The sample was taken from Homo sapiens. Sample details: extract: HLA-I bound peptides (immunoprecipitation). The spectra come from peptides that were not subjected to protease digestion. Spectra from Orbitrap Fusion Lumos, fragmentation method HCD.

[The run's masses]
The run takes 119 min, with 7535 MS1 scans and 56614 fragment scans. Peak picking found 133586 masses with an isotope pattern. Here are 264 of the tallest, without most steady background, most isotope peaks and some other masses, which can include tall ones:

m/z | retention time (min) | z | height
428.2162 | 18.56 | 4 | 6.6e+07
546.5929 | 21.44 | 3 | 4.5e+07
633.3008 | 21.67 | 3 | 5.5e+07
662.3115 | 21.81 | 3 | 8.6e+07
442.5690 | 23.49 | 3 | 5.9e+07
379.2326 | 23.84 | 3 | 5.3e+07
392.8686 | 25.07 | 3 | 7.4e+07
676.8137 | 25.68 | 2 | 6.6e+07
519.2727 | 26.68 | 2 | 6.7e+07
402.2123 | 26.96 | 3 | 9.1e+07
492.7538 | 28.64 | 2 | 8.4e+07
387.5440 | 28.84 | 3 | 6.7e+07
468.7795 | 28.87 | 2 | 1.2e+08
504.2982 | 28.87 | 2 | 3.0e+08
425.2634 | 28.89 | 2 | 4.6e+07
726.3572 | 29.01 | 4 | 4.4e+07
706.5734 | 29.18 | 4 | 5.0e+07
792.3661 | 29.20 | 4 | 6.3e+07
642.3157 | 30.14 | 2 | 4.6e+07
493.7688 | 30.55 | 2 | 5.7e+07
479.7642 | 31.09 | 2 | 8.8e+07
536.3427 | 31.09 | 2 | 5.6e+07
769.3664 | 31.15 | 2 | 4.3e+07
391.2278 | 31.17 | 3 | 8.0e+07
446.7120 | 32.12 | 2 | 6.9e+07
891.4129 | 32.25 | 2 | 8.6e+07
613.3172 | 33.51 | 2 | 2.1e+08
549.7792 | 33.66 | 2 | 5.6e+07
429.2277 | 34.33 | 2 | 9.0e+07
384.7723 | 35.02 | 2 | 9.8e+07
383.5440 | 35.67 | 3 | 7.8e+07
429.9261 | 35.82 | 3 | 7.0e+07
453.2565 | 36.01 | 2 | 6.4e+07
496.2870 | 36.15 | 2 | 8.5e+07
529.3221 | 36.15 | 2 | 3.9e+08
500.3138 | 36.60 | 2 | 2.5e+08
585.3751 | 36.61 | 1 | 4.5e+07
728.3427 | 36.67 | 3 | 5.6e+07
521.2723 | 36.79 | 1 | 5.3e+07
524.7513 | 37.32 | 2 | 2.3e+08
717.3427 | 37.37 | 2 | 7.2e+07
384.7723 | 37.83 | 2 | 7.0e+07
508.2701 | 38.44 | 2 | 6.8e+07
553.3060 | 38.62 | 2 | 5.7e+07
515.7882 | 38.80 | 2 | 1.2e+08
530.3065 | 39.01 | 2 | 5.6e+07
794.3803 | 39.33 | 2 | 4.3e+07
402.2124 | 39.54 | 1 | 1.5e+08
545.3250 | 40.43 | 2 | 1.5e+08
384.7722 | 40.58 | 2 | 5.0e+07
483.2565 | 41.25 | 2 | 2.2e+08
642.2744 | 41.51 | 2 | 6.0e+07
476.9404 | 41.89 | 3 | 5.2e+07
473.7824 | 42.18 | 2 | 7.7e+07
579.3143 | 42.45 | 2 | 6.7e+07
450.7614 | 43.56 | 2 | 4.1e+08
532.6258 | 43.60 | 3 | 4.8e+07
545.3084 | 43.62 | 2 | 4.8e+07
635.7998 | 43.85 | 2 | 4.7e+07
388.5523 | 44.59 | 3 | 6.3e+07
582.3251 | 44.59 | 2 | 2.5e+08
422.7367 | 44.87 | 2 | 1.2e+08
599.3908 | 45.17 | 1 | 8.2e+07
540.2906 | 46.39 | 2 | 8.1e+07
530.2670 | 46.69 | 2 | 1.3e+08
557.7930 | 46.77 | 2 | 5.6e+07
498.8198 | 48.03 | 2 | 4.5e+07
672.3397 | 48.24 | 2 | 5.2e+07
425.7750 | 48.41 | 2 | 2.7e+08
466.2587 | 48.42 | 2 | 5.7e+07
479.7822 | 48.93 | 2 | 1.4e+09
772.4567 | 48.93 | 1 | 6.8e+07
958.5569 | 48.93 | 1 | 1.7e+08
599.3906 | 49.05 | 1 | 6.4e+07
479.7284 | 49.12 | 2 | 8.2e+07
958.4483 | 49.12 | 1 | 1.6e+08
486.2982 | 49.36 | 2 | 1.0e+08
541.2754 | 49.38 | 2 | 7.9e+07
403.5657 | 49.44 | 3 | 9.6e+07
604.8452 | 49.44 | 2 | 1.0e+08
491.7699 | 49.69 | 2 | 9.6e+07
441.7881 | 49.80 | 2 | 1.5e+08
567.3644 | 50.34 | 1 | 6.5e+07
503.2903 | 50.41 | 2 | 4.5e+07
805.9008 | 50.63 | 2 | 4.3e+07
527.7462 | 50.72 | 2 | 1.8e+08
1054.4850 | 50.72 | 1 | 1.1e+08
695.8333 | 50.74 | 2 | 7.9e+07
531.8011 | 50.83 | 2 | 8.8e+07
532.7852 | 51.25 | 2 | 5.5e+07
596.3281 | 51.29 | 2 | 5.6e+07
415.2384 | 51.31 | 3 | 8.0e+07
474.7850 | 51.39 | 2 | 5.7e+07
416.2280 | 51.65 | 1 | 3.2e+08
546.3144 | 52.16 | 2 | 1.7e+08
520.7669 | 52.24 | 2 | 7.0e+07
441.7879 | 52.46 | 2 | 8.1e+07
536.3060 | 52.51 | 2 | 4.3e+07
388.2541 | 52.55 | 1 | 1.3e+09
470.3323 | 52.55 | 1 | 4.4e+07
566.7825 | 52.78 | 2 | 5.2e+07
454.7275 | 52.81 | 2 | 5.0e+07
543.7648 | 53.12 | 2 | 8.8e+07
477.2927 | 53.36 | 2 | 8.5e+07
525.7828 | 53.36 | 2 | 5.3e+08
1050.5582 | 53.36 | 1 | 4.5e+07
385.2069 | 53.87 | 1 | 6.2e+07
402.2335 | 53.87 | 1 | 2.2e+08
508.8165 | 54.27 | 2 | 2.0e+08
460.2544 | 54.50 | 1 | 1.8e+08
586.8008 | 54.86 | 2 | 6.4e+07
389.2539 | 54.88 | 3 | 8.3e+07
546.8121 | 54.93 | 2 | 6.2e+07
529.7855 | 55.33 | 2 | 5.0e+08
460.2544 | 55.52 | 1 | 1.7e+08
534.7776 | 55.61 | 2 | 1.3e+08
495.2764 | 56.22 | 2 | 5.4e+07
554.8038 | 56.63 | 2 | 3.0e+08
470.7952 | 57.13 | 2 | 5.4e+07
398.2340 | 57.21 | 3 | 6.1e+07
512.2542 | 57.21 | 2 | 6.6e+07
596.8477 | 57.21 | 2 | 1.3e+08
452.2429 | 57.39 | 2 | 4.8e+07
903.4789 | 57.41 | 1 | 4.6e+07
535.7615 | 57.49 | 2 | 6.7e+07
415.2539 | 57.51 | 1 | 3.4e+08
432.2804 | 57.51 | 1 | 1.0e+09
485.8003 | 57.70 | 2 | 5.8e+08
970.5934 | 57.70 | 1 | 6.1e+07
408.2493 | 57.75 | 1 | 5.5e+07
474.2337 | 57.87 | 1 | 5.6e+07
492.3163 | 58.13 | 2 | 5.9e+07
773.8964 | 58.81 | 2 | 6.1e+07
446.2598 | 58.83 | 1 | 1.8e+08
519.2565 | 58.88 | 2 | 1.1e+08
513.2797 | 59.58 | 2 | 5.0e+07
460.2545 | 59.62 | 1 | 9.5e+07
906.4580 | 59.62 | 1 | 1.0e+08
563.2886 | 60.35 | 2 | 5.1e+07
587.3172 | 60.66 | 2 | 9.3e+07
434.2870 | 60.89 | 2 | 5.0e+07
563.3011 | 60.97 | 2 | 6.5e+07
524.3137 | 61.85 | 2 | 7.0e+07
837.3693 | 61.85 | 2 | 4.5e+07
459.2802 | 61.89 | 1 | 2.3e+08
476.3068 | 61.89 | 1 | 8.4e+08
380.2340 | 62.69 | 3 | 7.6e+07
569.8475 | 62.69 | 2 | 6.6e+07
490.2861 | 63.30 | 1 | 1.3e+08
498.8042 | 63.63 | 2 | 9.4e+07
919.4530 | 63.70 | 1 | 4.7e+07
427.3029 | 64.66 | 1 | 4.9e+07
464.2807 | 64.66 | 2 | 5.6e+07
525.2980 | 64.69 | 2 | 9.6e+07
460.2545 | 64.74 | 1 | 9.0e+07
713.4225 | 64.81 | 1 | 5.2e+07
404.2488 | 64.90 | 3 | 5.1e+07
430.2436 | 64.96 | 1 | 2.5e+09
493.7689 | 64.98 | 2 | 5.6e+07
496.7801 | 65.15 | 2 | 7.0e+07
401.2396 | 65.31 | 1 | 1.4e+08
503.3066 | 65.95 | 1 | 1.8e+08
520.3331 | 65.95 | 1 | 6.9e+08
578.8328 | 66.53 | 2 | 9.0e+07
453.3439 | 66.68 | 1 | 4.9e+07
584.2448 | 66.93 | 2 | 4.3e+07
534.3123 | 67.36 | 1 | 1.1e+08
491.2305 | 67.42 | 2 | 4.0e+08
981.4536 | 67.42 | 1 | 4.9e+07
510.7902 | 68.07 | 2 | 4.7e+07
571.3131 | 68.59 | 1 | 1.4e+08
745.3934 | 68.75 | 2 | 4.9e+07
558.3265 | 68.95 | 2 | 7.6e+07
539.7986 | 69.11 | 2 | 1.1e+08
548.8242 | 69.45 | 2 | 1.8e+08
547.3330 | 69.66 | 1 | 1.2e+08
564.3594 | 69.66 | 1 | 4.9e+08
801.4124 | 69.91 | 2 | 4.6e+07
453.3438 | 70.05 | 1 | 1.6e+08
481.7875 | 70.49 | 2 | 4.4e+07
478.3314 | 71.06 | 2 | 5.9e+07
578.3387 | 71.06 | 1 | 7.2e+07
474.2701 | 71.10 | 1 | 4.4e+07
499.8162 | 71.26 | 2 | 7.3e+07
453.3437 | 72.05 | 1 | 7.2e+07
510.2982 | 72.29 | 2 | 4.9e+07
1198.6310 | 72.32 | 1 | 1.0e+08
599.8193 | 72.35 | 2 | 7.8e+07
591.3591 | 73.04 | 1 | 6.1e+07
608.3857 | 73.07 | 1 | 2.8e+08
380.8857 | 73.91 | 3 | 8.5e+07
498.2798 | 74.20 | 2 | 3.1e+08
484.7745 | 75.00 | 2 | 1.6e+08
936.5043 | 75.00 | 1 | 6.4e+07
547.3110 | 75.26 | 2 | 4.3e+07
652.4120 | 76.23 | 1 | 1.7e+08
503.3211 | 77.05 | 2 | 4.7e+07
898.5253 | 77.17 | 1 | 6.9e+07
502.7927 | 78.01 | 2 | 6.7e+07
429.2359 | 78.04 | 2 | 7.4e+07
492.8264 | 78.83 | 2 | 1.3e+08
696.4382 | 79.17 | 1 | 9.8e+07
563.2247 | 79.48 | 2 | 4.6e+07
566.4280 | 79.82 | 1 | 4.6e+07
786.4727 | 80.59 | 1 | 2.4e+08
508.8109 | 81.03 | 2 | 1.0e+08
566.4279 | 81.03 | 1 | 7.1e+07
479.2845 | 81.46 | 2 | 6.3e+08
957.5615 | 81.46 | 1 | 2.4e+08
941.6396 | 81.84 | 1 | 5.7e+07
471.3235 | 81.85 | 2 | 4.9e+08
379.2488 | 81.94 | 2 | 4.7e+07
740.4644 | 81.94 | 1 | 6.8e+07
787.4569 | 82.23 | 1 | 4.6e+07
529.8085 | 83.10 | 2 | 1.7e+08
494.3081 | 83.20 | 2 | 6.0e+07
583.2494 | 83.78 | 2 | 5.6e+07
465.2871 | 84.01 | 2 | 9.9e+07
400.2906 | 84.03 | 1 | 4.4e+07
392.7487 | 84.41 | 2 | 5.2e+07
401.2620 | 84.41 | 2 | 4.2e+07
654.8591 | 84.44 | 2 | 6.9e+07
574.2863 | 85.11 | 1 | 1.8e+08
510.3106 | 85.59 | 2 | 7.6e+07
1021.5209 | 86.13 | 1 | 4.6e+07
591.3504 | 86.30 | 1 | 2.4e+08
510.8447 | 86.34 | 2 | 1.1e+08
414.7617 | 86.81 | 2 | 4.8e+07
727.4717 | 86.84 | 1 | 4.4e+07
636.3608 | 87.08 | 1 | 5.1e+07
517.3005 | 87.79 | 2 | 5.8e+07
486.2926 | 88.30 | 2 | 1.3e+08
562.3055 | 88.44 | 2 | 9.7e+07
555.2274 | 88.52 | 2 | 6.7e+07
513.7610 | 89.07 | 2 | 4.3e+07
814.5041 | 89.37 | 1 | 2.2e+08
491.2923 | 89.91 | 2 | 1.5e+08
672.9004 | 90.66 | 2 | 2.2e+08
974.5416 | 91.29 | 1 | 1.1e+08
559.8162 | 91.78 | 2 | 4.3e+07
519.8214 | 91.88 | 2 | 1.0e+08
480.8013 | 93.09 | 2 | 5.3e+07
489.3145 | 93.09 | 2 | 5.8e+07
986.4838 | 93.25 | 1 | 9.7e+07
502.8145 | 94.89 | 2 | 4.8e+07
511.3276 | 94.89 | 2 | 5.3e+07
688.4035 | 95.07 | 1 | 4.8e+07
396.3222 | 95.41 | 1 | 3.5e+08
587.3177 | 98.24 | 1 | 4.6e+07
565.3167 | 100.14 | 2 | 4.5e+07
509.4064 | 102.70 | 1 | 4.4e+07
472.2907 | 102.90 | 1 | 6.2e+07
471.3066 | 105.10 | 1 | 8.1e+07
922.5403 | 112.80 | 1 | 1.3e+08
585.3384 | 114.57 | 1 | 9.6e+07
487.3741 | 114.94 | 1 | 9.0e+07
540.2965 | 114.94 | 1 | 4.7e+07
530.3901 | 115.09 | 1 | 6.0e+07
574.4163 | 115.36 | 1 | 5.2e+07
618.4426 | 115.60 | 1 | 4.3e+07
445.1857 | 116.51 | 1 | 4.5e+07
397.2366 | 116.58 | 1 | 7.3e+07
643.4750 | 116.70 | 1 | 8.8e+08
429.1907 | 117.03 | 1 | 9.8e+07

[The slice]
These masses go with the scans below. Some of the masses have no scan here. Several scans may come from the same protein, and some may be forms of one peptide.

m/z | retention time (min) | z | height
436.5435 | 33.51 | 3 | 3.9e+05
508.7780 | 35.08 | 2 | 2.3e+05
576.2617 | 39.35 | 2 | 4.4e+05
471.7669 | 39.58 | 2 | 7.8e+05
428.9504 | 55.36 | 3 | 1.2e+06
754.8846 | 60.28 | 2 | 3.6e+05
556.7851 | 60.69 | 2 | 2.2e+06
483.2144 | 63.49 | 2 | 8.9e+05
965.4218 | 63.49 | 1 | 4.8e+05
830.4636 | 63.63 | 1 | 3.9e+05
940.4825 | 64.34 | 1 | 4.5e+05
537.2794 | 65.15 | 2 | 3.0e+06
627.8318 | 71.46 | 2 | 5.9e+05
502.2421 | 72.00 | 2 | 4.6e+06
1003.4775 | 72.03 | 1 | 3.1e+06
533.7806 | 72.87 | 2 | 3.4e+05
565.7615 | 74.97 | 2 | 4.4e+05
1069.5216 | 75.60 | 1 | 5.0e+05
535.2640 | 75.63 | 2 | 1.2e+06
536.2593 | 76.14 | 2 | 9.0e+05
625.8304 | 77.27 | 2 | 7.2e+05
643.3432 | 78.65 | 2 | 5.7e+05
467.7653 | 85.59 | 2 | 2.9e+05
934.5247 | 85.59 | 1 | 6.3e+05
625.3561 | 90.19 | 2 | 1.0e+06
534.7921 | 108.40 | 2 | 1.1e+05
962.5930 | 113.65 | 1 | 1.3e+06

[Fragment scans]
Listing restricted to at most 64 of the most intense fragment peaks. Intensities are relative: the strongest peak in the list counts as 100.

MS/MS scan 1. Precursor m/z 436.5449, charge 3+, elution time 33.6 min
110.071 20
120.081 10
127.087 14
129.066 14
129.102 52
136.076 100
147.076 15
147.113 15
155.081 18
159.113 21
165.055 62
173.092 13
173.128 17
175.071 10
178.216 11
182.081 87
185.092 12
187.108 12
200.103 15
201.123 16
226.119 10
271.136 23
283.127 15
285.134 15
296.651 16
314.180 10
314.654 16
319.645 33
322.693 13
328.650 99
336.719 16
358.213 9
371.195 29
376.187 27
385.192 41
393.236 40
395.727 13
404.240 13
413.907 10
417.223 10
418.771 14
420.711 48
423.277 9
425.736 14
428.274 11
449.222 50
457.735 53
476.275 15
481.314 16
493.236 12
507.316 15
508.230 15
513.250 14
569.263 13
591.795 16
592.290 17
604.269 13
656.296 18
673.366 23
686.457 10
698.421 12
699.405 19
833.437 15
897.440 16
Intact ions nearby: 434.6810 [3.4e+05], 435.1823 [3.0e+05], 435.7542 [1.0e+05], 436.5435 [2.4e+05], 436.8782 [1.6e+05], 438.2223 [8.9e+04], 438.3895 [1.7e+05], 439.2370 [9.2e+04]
Annotation: imm. H (110.071); int(AG) (129.066); imm. Y (136.076); int(SL-CO) (173.128); y(1) (182.081); int(SL) (201.123); y(2) (283.127); b(4)++ (285.134); b(5)-H2O++ (319.645); b(5)++ (328.650); b(6)-H2O++ (376.187); b(6)++ (385.192); b(7)++ (420.711); b(8)++ (449.222); b(9)++ (513.250); b(4) (569.263); b(5)-CH4SO (592.290); b(5) (656.296); b(8)-CH4SO (833.437); b(8) (897.440)
Proposed peptide: RM[Oxidation]QHSLAGQTY
Probability correct: 0.99
Other candidates: none found
Protein: WASH complex subunit 1 (WASHC1, A8K0Z3) (or a close relative)

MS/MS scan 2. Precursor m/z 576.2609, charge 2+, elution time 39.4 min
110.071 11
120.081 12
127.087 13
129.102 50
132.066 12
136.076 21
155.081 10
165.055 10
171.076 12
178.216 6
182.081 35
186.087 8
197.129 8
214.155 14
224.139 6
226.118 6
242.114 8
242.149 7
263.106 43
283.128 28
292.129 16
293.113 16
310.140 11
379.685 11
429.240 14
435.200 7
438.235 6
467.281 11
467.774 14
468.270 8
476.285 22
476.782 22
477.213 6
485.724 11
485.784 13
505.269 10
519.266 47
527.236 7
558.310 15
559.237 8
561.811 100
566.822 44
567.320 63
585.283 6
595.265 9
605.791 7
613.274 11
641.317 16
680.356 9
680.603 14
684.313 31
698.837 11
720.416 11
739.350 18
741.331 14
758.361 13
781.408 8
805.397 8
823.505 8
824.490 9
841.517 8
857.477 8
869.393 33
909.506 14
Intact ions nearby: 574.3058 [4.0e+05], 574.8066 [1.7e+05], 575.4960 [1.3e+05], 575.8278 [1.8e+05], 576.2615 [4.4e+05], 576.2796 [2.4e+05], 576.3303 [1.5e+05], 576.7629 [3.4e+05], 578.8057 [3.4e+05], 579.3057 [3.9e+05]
Relative to scan 1, this peptide measures about 156.11 Da lighter. Shared peaks include that scan's y(1) and y(2). Shifted by that mass, divided by the ion's charge: scan 1's b(8) to 741.331 (b(7) here), b(9)++ to 435.200 (b(8)++ here).
Annotation: imm. H (110.071); imm. Y (136.076); y(1) (182.081); y(2) (283.128); b(8)++ (435.200); b(9)-NH3++ (477.213); b(9)++ (485.724); a(5) (585.283); b(5)-H2O (595.265); b(5) (613.274); b(6) (684.313); b(7) (741.331); b(8)-CH4SO (805.397); b(8) (869.393)
Proposed peptide: M[Oxidation]QHSLAGQTY
Probability correct: 0.99
Other candidates: none found
Protein: WASH complex subunit 1 (WASHC1, A8K0Z3) (or a close relative)
Further peaks fit a co-eluting peptide: QLKELTKQY, 2+, precursor 575.83. Ions: b(2) (242.149); y(2) (310.140); y(3) (438.235); y(6) (781.408); b(7) (841.517); y(7) (909.506)

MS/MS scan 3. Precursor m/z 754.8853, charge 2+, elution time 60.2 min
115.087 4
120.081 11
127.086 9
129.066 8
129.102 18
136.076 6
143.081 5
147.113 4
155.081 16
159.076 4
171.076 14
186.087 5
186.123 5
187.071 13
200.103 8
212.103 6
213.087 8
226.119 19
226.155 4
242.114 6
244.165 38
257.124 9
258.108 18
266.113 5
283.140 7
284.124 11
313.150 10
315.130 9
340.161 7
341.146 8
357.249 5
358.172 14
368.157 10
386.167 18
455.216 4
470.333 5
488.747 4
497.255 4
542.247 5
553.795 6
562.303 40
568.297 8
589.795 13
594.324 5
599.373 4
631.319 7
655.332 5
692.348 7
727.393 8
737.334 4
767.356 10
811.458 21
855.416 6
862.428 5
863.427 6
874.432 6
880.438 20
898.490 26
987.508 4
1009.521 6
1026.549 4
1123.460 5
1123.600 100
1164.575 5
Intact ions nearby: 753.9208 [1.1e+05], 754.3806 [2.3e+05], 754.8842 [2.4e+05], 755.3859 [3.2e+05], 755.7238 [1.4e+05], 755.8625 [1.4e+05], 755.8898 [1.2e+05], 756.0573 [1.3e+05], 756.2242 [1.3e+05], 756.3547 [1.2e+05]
Annotation: b(2) (129.066); y(1)-H2O (129.102); y(1) (147.113); int(GE-CO) (159.076); int(GAG) (186.087); int(GE) (187.071); b(3) (200.103); int(PD) (213.087); int(PQ) (226.119); y(2)-H2O (226.155); y(2) (244.165); b(4) (257.124); int(AGE) (258.108); int(GEP-H2O) (266.113); int(GEP) (284.124); int(PQS) (313.150); int(GAGE) (315.130); y(3) (357.249); a(5) (358.172); b(5)-H2O (368.157); b(5) (386.167); int(PDEL) (455.216); y(4) (470.333); y(10)-NH3++ (553.795); y(10)++ (562.303); int(PDELL) (568.297); y(5) (599.373); y(12)++ (655.332); y(7) (811.458); y(8) (898.490); y(9)-NH3 (1009.521); y(9) (1026.549); y(10) (1123.600)
Proposed peptide: AGAGEPQSPDELLPK
Probability correct: 0.99
Other candidates: none found
Protein: Mitochondrial import receptor subunit TOM22 homolog (TOMM22, Q9NS69)

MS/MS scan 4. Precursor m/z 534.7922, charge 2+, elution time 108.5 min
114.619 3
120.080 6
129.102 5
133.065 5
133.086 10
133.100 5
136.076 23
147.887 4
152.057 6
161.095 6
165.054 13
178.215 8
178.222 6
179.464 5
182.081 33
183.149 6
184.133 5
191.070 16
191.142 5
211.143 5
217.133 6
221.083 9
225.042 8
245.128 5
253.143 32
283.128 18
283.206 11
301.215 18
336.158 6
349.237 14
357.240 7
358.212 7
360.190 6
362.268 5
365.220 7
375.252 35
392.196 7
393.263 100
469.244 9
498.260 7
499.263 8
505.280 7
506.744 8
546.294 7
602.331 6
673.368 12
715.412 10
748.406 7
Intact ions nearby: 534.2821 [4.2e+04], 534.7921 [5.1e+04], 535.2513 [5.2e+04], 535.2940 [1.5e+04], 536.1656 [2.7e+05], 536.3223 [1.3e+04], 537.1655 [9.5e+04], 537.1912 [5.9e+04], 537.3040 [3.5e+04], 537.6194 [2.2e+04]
Annotation: imm. F (120.080); imm. Y (136.076); y(1) (182.081); a(2) (183.149); b(2) (211.143); y(2) (283.128); y(3)-H2O (336.158); b(3) (358.212); int(PFF) (392.196); b(4) (505.280); y(5)-H2O (546.294); b(5) (602.331); int(PFFPIA) (673.368); b(6) (715.412)
Proposed peptide: LPFFPIATY
Probability correct: 0.99
Other candidates: none found
Protein: Sigma intracellular receptor 2 (TMEM97, Q5BJF2)

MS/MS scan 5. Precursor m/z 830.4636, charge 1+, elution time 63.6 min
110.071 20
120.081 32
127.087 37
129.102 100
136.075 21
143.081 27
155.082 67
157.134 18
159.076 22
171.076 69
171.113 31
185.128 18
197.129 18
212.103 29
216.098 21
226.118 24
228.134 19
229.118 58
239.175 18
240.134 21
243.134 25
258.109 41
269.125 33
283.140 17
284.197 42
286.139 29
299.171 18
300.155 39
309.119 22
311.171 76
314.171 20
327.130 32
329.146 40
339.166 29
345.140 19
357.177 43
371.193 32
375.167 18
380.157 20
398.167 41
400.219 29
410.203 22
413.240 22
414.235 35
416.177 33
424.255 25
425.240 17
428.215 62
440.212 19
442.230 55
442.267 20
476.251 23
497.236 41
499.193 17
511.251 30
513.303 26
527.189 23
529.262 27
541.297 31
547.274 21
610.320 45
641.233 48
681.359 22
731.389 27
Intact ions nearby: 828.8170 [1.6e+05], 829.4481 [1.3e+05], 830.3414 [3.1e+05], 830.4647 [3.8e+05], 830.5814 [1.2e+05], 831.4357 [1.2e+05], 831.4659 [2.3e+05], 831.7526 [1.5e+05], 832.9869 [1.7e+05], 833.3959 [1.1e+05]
Annotation: b(2) (171.113); y(2)-H2O (185.128); b(3) (284.197); y(5)-H2O (400.219); b(4) (413.240); a(6) (513.303); y(6)-H2O (529.262); b(6) (541.297); y(6) (547.274); b(7)-H2O (610.320); b(8)-H2O (681.359); y(8) (731.389)
Proposed peptide: VAIEGASAL
Probability correct: 0.90
Other candidates: none found
Protein: Cytoplasmic dynein 1 intermediate chain 1 (DYNC1I1, O14576)

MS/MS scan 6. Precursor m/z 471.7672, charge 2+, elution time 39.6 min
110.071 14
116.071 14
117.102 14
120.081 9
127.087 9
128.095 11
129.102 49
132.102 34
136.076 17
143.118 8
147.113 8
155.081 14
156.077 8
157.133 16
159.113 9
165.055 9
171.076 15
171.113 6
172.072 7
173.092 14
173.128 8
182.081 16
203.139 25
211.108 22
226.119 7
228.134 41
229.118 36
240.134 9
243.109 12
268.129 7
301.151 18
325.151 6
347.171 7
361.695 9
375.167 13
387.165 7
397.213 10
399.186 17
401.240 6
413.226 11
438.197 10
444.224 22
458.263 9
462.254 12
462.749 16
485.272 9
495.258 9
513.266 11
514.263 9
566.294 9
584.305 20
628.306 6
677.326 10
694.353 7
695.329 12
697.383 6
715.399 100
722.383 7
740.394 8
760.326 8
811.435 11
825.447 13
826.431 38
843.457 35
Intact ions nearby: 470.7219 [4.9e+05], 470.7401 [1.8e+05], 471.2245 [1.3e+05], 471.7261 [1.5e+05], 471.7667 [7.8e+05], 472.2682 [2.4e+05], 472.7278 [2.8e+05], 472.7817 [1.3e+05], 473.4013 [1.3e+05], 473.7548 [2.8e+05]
Annotation: int(GP-CO) (127.087); y(1) (132.102); int(GP) (155.081); int(TA) (173.092); y(2) (203.139); b(2)-NH3 (211.108); b(2) (228.134); b(7)-H2O++ (361.695); b(8)-H2O++ (397.213); y(4) (401.240); y(8)-H2O++ (413.226); y(5) (458.263); b(4) (485.272); y(7)-H2O (697.383); y(7) (715.399); b(7)-H2O (722.383); b(7) (740.394); b(8) (811.435); y(8)-H2O (825.447); y(8)-NH3 (826.431); y(8) (843.457)
Proposed peptide: VQKEGPTAL
Probability correct: 0.99
Other candidates: none found
Protein: Kanadaptin (SLC4A1AP, Q9BWU0)

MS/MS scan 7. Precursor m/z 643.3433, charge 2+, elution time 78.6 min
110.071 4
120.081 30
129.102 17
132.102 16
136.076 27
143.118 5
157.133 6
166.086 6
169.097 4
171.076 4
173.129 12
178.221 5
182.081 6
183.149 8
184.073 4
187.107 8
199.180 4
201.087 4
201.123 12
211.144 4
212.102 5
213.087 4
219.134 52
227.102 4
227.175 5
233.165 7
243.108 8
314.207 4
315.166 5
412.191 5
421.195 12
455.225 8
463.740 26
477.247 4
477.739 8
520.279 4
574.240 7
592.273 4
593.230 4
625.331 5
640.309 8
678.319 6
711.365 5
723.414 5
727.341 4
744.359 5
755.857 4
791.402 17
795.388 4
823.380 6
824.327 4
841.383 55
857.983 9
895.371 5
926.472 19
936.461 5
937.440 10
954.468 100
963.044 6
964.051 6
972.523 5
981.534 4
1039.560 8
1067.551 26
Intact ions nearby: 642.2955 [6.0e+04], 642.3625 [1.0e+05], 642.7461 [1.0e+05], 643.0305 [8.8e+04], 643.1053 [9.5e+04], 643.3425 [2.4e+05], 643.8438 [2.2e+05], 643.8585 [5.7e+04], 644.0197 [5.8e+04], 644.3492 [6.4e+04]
Annotation: imm. H (110.071); y(1) (132.102); imm. Y (136.076); int(II-CO) (199.180); y(2)-H2O (201.123); y(2) (219.134); int(PE) (227.102); int(II) (227.175); y(3)-H2O (314.207); int(ISN) (315.166); b(7)-H2O++ (412.191); b(7)++ (421.195); int(PEHI) (477.247); b(8)++ (477.739); b(5) (640.309); int(PEHISN) (678.319); b(6) (727.341); b(7)-H2O (823.380); b(7) (841.383); a(8) (926.472); b(8)-H2O (936.461); b(8)-NH3 (937.440); b(8) (954.468); a(9) (1039.560); b(9) (1067.551)
Proposed peptide: YPEHISNIISL
Probability correct: 0.99
Other candidates: none found
Protein: NFX1-type zinc finger-containing protein 1 (ZNFX1, Q9P2E3)

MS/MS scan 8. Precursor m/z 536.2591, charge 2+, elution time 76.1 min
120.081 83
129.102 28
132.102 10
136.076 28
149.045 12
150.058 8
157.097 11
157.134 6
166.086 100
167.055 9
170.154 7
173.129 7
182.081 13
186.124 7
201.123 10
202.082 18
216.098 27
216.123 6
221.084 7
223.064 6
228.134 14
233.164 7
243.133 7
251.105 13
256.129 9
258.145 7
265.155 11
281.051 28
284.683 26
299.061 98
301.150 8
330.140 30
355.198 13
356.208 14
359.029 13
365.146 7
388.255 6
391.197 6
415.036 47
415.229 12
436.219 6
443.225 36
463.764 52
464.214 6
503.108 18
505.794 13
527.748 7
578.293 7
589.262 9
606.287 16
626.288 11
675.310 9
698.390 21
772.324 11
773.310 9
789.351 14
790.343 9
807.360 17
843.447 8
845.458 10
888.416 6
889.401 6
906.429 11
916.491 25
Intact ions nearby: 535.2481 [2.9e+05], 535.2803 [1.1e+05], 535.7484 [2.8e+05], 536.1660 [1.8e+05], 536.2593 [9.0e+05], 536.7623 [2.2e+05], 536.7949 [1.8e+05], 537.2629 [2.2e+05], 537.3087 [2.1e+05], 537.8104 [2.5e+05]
Annotation: imm. F (120.081); imm. Y (136.076); y(1) (166.086); b(2) (216.098); y(2) (265.155); int(SNV) (301.150); b(3) (330.140); int(YSN) (365.146); int(NLY) (391.197); a(4) (415.229); b(4) (443.225); int(YSNV) (464.214); p-NH3++ (527.748); a(5) (578.293); b(5)-NH3 (589.262); b(5) (606.287); b(6)-H2O (675.310); b(7)-H2O (789.351); b(7)-NH3 (790.343); b(7) (807.360); b(8)-H2O (888.416); b(8)-NH3 (889.401); b(8) (906.429)
Proposed peptide: SQNLYSNVF
Probability correct: 0.99
Other candidates: none found
Protein: C3a anaphylatoxin chemotactic receptor (C3AR1, Q16581)

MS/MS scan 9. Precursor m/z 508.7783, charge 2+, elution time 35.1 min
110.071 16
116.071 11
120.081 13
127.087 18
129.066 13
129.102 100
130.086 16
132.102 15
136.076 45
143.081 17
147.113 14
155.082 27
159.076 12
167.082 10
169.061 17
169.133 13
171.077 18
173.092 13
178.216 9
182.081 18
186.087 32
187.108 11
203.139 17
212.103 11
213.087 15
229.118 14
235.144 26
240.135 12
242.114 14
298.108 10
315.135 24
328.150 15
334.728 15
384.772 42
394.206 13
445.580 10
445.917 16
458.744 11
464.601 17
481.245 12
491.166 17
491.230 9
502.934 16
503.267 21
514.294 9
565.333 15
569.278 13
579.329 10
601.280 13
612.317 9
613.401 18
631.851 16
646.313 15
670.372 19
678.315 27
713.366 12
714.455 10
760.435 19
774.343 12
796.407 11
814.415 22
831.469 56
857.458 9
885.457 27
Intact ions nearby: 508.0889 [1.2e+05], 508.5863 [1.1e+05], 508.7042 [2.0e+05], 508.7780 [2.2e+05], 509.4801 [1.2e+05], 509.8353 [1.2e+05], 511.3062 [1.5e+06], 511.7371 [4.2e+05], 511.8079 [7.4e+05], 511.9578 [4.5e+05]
Annotation: y(1) (132.102); b(2)-NH3 (169.061); b(2) (186.087); y(2) (203.139); b(7) (612.317); b(8) (713.366); y(8) (760.435); b(9)-H2O (796.407); b(9) (814.415); y(9) (831.469); a(10) (857.458); b(10) (885.457)
Proposed peptide: GQAARAGTTAL
Probability correct: 0.99
Other candidates: none found
Protein: Leukotriene B4 receptor 2 (LTB4R2, Q9NPC1)

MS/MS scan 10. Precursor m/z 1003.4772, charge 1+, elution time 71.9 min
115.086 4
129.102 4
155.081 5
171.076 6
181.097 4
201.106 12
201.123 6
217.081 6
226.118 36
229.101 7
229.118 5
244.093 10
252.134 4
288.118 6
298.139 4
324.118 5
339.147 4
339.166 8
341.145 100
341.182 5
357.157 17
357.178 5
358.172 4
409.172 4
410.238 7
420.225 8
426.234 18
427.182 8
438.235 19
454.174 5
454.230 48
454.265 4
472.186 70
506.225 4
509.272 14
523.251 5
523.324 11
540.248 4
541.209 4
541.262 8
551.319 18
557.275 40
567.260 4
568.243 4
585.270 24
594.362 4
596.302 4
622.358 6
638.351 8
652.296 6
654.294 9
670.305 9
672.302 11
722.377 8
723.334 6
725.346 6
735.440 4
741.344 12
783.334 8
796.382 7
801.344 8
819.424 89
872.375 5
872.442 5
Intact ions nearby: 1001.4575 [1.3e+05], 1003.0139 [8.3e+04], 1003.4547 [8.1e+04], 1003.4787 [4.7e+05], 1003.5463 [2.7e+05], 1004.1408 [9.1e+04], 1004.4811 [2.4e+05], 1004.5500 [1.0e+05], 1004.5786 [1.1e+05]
Annotation: a(2) (201.106); b(2) (229.101); int(SEA) (288.118); int(PQD) (341.145); b(3) (357.157); int(QDL) (357.178); b(4)-H2O (454.174); int(PQDL) (454.230); b(4) (472.186); int(PQDLS) (541.262); a(5) (557.275); b(5)-H2O (567.260); b(5)-NH3 (568.243); b(5) (585.270); b(6)-H2O (654.294); int(PQDLSE) (670.305); b(6) (672.302); b(7)-H2O (783.334); b(7) (801.344); b(8) (872.375); y(8) (872.442)
Proposed peptide: MPQDLSEAL
Probability correct: 0.99
Other candidates: none found
Protein: Heme oxygenase 1 (HMOX1, P09601)

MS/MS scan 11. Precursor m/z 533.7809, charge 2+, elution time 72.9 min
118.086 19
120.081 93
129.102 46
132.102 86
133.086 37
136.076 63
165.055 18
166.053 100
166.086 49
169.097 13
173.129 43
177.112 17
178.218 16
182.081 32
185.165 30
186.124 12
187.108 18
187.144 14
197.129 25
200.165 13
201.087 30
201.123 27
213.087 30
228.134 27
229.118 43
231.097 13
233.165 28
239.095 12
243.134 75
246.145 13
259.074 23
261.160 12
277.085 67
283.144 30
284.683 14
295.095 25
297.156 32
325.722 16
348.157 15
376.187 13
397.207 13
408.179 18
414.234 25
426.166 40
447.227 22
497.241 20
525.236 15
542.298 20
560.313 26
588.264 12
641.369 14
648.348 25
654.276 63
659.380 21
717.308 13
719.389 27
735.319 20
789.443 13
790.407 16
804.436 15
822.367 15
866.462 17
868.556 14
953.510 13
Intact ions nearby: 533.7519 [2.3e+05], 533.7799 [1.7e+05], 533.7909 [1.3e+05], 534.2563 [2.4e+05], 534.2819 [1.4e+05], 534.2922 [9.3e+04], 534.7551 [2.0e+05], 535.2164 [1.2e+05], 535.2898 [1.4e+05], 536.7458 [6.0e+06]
Annotation: no assignments
Proposed peptide: unassigned
Several fragments fit a peptide of similar m/z: YFDVEPAQV, 2+, precursor 534.26. Ions: y(1) (118.086); y(2) (246.145); y(4) (414.234); b(3) (426.166); b(4) (525.236); b(5) (654.276); b(7) (822.367)

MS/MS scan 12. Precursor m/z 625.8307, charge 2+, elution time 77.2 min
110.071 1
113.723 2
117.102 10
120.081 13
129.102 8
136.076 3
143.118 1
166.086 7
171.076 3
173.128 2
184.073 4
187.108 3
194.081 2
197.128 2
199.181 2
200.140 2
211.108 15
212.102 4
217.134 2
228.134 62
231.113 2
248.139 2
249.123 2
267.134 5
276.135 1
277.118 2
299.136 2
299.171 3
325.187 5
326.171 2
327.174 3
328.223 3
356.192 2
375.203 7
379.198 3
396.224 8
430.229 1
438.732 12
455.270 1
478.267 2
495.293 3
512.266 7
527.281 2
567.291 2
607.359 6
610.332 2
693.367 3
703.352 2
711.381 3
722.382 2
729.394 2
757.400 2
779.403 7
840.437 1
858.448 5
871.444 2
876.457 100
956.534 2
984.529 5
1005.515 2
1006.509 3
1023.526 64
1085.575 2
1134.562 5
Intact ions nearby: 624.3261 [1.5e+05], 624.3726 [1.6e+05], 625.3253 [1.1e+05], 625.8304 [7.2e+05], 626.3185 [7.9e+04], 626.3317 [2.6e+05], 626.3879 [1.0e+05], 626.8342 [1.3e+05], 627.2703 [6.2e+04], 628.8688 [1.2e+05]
Annotation: imm. F (120.081); y(1) (166.086); a(2) (200.140); b(2)-NH3 (211.108); b(2) (228.134); int(QF-CO) (248.139); y(2)-H2O (249.123); y(2) (267.134); int(QF) (276.135); b(3) (375.203); y(8)++ (438.732); y(9)++ (512.266); y(10)-H2O++ (567.291); y(5) (607.359); int(PGDRAL) (610.332); y(6) (722.382); y(7) (779.403); y(8)-H2O (858.448); b(8) (871.444); y(8) (876.457); a(9) (956.534); b(9) (984.529); y(9)-H2O (1005.515); y(9) (1023.526); b(10) (1085.575); y(10)-NH3 (1134.562)
Proposed peptide: VQFPGDRALTF
Probability correct: 0.99
Other candidates: none found
Protein: Protein capicua homolog (CIC, Q96RK0)

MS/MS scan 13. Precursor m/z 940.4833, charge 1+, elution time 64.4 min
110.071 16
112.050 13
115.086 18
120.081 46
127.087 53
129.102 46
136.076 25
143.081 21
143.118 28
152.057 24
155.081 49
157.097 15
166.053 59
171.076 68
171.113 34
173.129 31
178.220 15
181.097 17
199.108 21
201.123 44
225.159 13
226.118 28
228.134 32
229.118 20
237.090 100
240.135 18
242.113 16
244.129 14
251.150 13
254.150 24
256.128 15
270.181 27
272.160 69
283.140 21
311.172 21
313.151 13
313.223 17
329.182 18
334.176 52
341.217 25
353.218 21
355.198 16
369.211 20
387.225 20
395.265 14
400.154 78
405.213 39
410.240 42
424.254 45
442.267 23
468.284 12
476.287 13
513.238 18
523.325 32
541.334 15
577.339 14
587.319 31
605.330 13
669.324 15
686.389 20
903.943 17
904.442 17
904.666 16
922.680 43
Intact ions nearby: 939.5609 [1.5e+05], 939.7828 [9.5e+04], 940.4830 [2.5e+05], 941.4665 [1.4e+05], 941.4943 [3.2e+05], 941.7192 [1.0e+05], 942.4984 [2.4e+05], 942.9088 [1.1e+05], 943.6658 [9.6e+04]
Annotation: imm. Y (136.076); y(1) (166.053); a(2) (173.129); b(2) (201.123); int(AVG) (228.134); y(2) (237.090); int(VAV) (270.181); b(3) (272.160); int(GLY) (334.176); int(AVGL) (341.217); b(4)-H2O (353.218); y(3) (400.154); int(GLYA) (405.213); b(5)-H2O (410.240); y(4) (513.238); b(6)-H2O (523.325); b(6) (541.334); y(6)-CH4SO (605.330); y(6) (669.324); b(7)-H2O (686.389)
Proposed peptide: TVAVGLYAM[Oxidation]
Probability correct: 0.99
Other candidates: none found
Protein: Heme oxygenase 1 (HMOX1, P09601)

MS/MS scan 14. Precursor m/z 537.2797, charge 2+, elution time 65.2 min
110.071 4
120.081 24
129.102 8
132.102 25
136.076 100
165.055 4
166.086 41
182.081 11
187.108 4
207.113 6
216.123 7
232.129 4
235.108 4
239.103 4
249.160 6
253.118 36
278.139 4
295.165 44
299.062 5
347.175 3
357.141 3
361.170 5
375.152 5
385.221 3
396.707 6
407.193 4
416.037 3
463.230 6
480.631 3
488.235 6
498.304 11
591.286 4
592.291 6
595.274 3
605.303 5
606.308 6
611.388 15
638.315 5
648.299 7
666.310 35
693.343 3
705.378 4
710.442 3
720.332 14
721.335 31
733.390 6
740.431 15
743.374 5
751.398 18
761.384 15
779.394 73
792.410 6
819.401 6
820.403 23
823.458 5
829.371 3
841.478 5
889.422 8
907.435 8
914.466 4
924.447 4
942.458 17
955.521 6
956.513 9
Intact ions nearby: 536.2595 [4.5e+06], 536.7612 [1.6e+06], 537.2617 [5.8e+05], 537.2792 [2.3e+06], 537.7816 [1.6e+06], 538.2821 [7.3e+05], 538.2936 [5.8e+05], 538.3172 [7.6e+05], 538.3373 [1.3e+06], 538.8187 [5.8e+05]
Annotation: y(1) (132.102); imm. Y (136.076); b(4)-NH3++ (239.103); y(2) (295.165); int(DSTA) (375.152); b(3) (407.193); b(5) (595.274); a(6) (638.315); b(6)-H2O (648.299); b(6) (666.310); a(7) (751.398); b(7)-H2O (761.384); b(7) (779.394); a(8) (914.466); b(8)-H2O (924.447); b(8) (942.458)
Proposed peptide: KYDSTAIYL
Probability correct: 0.99
Other candidates: none found
Protein: NFX1-type zinc finger-containing protein 1 (ZNFX1, Q9P2E3)

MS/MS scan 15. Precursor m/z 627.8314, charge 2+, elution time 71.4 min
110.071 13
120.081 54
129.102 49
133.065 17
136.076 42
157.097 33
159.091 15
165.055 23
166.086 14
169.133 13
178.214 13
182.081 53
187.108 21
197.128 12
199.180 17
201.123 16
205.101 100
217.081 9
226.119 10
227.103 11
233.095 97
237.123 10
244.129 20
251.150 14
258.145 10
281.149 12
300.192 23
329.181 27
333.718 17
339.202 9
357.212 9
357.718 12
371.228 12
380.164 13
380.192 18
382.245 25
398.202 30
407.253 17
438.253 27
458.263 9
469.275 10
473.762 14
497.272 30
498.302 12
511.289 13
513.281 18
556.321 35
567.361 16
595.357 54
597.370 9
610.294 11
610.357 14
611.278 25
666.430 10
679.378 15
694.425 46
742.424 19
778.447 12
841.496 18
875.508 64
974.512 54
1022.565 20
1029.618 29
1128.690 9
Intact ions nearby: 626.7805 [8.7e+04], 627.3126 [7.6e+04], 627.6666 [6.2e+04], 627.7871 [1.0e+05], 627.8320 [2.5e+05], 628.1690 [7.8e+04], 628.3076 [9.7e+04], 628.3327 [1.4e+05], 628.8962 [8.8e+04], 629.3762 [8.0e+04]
Annotation: imm. F (120.081); imm. Y (136.076); y(1) (182.081); a(2) (205.101); b(2) (233.095); y(2) (281.149); b(3) (380.164); int(PVGK) (382.245); y(8)++ (438.253); int(PVGKNV) (595.357); y(6) (679.378); y(7) (778.447); b(9) (974.512); y(9) (1022.565)
Proposed peptide: TMFPVGKNVVY
Probability correct: 0.99
Other candidates: none found
Protein: Complement component C7 (C7, P10643)

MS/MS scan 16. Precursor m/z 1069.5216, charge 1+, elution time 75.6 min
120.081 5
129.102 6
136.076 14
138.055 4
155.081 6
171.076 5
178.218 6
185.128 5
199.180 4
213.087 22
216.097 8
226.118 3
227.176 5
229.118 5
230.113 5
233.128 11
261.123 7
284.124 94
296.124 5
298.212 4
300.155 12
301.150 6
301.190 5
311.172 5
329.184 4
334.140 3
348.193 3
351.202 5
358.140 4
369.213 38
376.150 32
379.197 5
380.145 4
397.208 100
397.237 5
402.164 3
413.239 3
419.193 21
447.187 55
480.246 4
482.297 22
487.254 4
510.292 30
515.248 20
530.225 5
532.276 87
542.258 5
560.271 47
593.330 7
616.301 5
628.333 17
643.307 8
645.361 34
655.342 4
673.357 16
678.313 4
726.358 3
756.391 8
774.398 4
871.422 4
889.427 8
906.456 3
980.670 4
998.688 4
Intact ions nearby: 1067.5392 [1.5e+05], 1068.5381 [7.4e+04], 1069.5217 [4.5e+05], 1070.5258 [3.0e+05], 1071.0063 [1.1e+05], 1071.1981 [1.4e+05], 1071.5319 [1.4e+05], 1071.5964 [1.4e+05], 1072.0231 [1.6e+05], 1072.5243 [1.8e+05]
Annotation: imm. Y (136.076); a(2) (233.128); b(2) (261.123); int(PDA) (284.124); y(2) (296.124); int(ALI) (298.212); int(DAL) (300.155); int(ITN-H2O) (311.172); int(ITN) (329.184); b(3) (376.150); int(PDAL) (397.208); int(DALI) (413.239); a(4) (419.193); b(4) (447.187); int(PDALI) (510.292); a(5) (532.276); b(5)-H2O (542.258); b(5) (560.271); a(6) (645.361); b(6)-H2O (655.342); b(6) (673.357); b(7)-H2O (756.391); b(7) (774.398); b(8)-NH3 (871.422); y(8)-NH3 (889.427); y(8) (906.456)
Proposed peptide: YPDALITNY
Probability correct: 0.99
Other candidates: none found
Protein: Mitochondrial inner membrane protein Mpv17 (MPV17, P39210)

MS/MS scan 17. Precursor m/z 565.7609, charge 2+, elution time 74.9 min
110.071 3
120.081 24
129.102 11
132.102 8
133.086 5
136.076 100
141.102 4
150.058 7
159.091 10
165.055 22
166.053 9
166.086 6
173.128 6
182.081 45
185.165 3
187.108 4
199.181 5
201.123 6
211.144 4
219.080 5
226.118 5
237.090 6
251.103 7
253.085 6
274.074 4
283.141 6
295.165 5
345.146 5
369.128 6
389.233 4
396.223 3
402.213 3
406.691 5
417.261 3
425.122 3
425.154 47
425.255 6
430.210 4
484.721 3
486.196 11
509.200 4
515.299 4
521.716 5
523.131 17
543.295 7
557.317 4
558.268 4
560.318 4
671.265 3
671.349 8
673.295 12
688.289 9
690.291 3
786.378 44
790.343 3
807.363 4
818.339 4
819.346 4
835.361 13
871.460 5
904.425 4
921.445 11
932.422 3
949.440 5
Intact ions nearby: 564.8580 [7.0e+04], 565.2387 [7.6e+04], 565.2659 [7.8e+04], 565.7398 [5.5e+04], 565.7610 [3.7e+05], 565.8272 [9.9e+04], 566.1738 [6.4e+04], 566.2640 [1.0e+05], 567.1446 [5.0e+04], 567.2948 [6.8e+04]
Annotation: imm. F (120.081); imm. Y (136.076); y(1) (182.081); b(2) (211.144); int(PQ) (226.118); int(PQG) (283.141); y(2) (345.146); b(4) (396.223); int(PQGF) (430.210); a(5) (515.299); b(5) (543.295); int(PQGFQ) (558.268); b(6) (671.349); int(PQGFQD) (673.295); b(7) (786.378); a(8) (921.445); b(8)-NH3 (932.422); b(8) (949.440)
Proposed peptide: LPQGFQDYY
Probability correct: 0.99
Other candidates: none found
Protein: C3a anaphylatoxin chemotactic receptor (C3AR1, Q16581)

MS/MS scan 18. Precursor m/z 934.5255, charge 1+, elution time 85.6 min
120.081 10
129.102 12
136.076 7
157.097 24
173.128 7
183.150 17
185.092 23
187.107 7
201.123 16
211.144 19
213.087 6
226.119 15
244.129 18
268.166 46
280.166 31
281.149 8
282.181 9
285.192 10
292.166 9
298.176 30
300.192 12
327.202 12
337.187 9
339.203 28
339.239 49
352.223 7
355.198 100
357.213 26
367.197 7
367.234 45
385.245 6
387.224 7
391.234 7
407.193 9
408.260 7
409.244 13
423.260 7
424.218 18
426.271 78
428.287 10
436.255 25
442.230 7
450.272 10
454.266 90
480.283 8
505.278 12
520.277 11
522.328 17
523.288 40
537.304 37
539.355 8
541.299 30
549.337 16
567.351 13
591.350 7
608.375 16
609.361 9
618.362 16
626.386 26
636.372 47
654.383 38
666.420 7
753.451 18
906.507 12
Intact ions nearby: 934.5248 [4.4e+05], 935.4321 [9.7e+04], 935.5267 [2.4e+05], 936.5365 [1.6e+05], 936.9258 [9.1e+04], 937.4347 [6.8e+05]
Annotation: imm. Y (136.076); a(2) (157.097); b(2) (185.092); int(GVS-H2O) (226.119); int(GVS) (244.129); int(PLG) (268.166); y(2) (281.149); int(VSL-H2O) (282.181); b(3) (298.176); int(VSL) (300.192); a(4) (327.202); b(4)-H2O (337.187); b(4) (355.198); int(LGVS) (357.213); int(PLGV) (367.234); a(5) (426.271); b(5)-H2O (436.255); b(5) (454.266); b(6)-H2O (523.288); b(6) (541.299); int(PLGVSL) (567.351); a(7) (626.386); b(7)-H2O (636.372); b(7) (654.383); b(8) (753.451)
Proposed peptide: SPLGVSLVY
Probability correct: 0.99
Other candidates: none found
Protein: Protein capicua homolog (CIC, Q96RK0)

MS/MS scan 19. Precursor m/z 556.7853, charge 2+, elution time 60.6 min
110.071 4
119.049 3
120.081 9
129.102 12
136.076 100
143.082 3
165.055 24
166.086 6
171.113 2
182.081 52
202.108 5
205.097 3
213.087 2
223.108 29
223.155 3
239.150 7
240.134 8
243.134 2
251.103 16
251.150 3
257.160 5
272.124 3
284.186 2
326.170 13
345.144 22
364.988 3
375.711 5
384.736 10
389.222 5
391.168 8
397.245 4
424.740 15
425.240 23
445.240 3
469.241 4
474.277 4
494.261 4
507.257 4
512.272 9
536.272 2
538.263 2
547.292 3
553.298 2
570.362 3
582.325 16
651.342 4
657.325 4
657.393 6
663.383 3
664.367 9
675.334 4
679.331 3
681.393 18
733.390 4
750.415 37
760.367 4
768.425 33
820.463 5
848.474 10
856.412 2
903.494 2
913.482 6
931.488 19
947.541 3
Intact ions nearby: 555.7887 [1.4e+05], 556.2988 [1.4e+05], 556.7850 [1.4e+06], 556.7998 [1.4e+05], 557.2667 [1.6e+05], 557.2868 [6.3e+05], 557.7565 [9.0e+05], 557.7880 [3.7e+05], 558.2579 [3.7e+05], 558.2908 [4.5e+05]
Annotation: imm. Y (136.076); y(1) (182.081); int(PD) (213.087); int(SY-CO) (223.108); b(2)-H2O (239.150); b(2)-NH3 (240.134); int(SY) (251.103); b(2) (257.160); int(PDL) (326.170); y(2) (345.144); b(7)-H2O++ (375.711); int(PDLV) (425.240); b(4) (469.241); int(PDLVS) (512.272); b(5) (582.325); b(6)-H2O (663.383); b(6)-NH3 (664.367); int(PDLVSY) (675.334); b(6) (681.393); b(7)-H2O (750.415); b(7) (768.425); y(7) (856.412); a(8) (903.494); b(8)-H2O (913.482); b(8) (931.488)
Proposed peptide: KQPDLVSYY
Probability correct: 0.99
Other candidates: none found
Protein: BBSome complex assembly protein BBS10 (BBS10, Q8TAM1)

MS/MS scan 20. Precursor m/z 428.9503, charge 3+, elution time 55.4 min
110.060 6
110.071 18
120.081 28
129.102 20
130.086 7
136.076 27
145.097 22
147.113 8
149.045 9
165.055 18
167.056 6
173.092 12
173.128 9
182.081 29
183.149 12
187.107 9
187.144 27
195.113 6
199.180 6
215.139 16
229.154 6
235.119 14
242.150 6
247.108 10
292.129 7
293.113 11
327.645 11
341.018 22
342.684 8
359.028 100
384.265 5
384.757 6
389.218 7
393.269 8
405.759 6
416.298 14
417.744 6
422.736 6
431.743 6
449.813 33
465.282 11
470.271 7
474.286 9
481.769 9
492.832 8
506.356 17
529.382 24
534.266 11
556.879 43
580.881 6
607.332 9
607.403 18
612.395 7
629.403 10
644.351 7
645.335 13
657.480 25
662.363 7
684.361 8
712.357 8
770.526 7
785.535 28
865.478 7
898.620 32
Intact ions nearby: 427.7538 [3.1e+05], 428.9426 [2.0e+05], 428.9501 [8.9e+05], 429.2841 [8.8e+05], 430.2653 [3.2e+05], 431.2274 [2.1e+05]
Annotation: y(1)-H2O (129.102); y(1)-NH3 (130.086); a(2) (145.097); y(1) (147.113); b(2) (173.092); y(6)-NH3++ (384.757); y(6)++ (393.269); y(3) (416.298); y(7)++ (449.813); y(8)++ (506.356); y(4) (529.382); y(9)++ (556.879); y(10)++ (607.403); y(5) (657.480); y(6) (785.535); y(7) (898.620)
Proposed peptide: ATTILQKIIRK
Probability correct: 0.99
Other candidates: none found
Protein: Rab effector MyRIP (MYRIP, Q8NFW9)

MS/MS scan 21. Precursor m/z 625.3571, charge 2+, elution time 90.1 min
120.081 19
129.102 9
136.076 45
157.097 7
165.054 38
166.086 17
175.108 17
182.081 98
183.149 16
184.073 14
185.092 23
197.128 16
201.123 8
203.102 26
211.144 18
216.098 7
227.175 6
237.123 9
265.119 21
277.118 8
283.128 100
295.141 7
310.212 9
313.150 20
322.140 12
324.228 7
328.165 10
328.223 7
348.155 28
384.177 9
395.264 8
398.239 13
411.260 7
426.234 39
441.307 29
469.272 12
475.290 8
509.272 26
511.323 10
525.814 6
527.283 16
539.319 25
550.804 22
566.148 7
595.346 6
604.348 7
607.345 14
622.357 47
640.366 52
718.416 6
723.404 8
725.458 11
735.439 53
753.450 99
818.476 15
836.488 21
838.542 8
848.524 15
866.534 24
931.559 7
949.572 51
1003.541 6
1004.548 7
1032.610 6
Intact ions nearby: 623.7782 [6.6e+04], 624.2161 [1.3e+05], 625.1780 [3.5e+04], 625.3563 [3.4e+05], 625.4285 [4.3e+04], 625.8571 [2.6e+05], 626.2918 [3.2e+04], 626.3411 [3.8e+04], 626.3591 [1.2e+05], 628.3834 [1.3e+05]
Annotation: imm. Y (136.076); int(PS-CO) (157.097); int(TT-CO) (175.108); y(1) (182.081); a(2) (183.149); int(PS) (185.092); int(TT) (203.102); b(2) (211.144); int(SQ) (216.098); int(IL) (227.175); y(2)-H2O (265.119); y(2) (283.128); int(PSQ-H2O) (295.141); int(ITI-H2O) (310.212); int(PSQ) (313.150); int(ITI) (328.223); y(3) (384.177); a(4) (398.239); b(4) (426.234); int(ITIL) (441.307); a(5) (511.323); int(PSQIT) (527.283); b(5) (539.319); b(6)-H2O (622.357); b(6) (640.366); a(7) (725.458); b(7)-H2O (735.439); b(7) (753.450); a(8) (838.542); b(8)-H2O (848.524); b(8) (866.534); b(9)-H2O (949.572)
Proposed peptide: LPSQITILTTY
Probability correct: 0.99
Other candidates: none found
Protein: NFX1-type zinc finger-containing protein 1 (ZNFX1, Q9P2E3)

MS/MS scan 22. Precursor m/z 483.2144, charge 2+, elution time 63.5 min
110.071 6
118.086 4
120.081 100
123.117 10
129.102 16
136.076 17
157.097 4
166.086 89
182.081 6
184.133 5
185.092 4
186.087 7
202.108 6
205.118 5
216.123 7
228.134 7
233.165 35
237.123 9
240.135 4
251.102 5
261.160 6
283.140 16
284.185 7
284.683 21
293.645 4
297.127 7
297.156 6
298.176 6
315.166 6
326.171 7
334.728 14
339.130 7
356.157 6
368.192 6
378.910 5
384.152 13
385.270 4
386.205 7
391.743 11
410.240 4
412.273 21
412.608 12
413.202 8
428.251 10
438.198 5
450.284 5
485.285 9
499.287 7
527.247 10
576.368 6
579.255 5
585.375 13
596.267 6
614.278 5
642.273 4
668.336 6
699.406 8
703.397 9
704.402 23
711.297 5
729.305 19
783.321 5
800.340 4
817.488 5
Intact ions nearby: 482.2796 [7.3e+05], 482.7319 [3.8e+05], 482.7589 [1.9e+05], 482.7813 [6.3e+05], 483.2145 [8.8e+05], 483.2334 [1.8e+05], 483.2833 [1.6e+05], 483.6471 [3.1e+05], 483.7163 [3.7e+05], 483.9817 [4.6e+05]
Annotation: imm. F (120.081); a(2) (157.097); y(1) (166.086); b(2) (185.092); y(2) (237.123); b(3) (298.176); int(PLD) (326.171); b(4) (413.202); b(5) (527.247); b(6)-H2O (596.267); b(6) (614.278); int(PLDNSD) (642.273); b(7)-H2O (711.297); b(7) (729.305); b(8)-NH3 (783.321); b(8) (800.340)
Proposed peptide: SPLDNSDAF
Probability correct: 0.99
Other candidates: none found
Protein: C3a anaphylatoxin chemotactic receptor (C3AR1, Q16581)

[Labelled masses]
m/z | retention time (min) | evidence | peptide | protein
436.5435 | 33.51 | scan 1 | RM[Oxidation]QHSLAGQTY | WASHC1 (or a close relative)
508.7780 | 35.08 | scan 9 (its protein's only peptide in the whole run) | GQAARAGTTAL | LTB4R2 (rests on one peptide)
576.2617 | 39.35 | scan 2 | M[Oxidation]QHSLAGQTY | WASHC1 (or a close relative)
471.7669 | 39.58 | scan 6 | VQKEGPTAL | SLC4A1AP
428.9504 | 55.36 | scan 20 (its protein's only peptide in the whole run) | ATTILQKIIRK | MYRIP (rests on one peptide)
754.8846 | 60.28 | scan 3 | AGAGEPQSPDELLPK | TOMM22
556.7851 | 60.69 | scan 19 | KQPDLVSYY | BBS10
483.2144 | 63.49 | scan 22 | SPLDNSDAF | C3AR1
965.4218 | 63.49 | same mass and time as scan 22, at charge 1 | SPLDNSDAF | C3AR1
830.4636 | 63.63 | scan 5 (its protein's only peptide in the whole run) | VAIEGASAL | DYNC1I1 (rests on one peptide)
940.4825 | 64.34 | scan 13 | TVAVGLYAM[Oxidation] | HMOX1
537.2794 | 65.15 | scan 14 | KYDSTAIYL | ZNFX1
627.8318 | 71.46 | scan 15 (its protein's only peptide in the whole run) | TMFPVGKNVVY | C7 (rests on one peptide)
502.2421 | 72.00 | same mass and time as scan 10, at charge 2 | MPQDLSEAL | HMOX1
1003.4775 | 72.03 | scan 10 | MPQDLSEAL | HMOX1
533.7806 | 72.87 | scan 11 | unassigned | -
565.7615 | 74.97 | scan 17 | LPQGFQDYY | C3AR1
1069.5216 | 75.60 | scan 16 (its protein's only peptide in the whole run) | YPDALITNY | MPV17 (rests on one peptide)
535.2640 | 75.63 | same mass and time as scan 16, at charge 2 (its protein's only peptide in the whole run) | YPDALITNY | MPV17 (rests on one peptide)
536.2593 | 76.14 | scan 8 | SQNLYSNVF | C3AR1
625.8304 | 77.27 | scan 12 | VQFPGDRALTF | CIC
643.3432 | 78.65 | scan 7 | YPEHISNIISL | ZNFX1
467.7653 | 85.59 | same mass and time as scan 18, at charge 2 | SPLGVSLVY | CIC
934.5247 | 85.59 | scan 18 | SPLGVSLVY | CIC
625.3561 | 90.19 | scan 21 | LPSQITILTTY | ZNFX1
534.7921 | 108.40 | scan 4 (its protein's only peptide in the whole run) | LPFFPIATY | TMEM97 (rests on one peptide)
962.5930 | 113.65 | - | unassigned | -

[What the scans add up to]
- Scans 1 and 2: 2 peptides of WASH complex subunit 1 (WASHC1, A8K0Z3). These scans cover residues 5-15 of its 465 residues. Each could also come from a close relative.
- Scans 7, 14 and 21: 3 peptides of NFX1-type zinc finger-containing protein 1 (ZNFX1, Q9P2E3). These scans cover residues 240-250, 361-369 and 1150-1160 of its 1918 residues.
- Scans 8, 17 and 22: 3 peptides of C3a anaphylatoxin chemotactic receptor (C3AR1, Q16581). These scans cover residues 251-259, 281-289 and 310-318 of its 482 residues.
- Scans 10 and 13: 2 peptides of Heme oxygenase 1 (HMOX1, P09601). These scans cover residues 9-17 and 280-288 of its 288 residues.
- Scans 12 and 18: 2 peptides of Protein capicua homolog (CIC, Q96RK0). These scans cover residues 232-242 and 1630-1638 of its 2517 residues.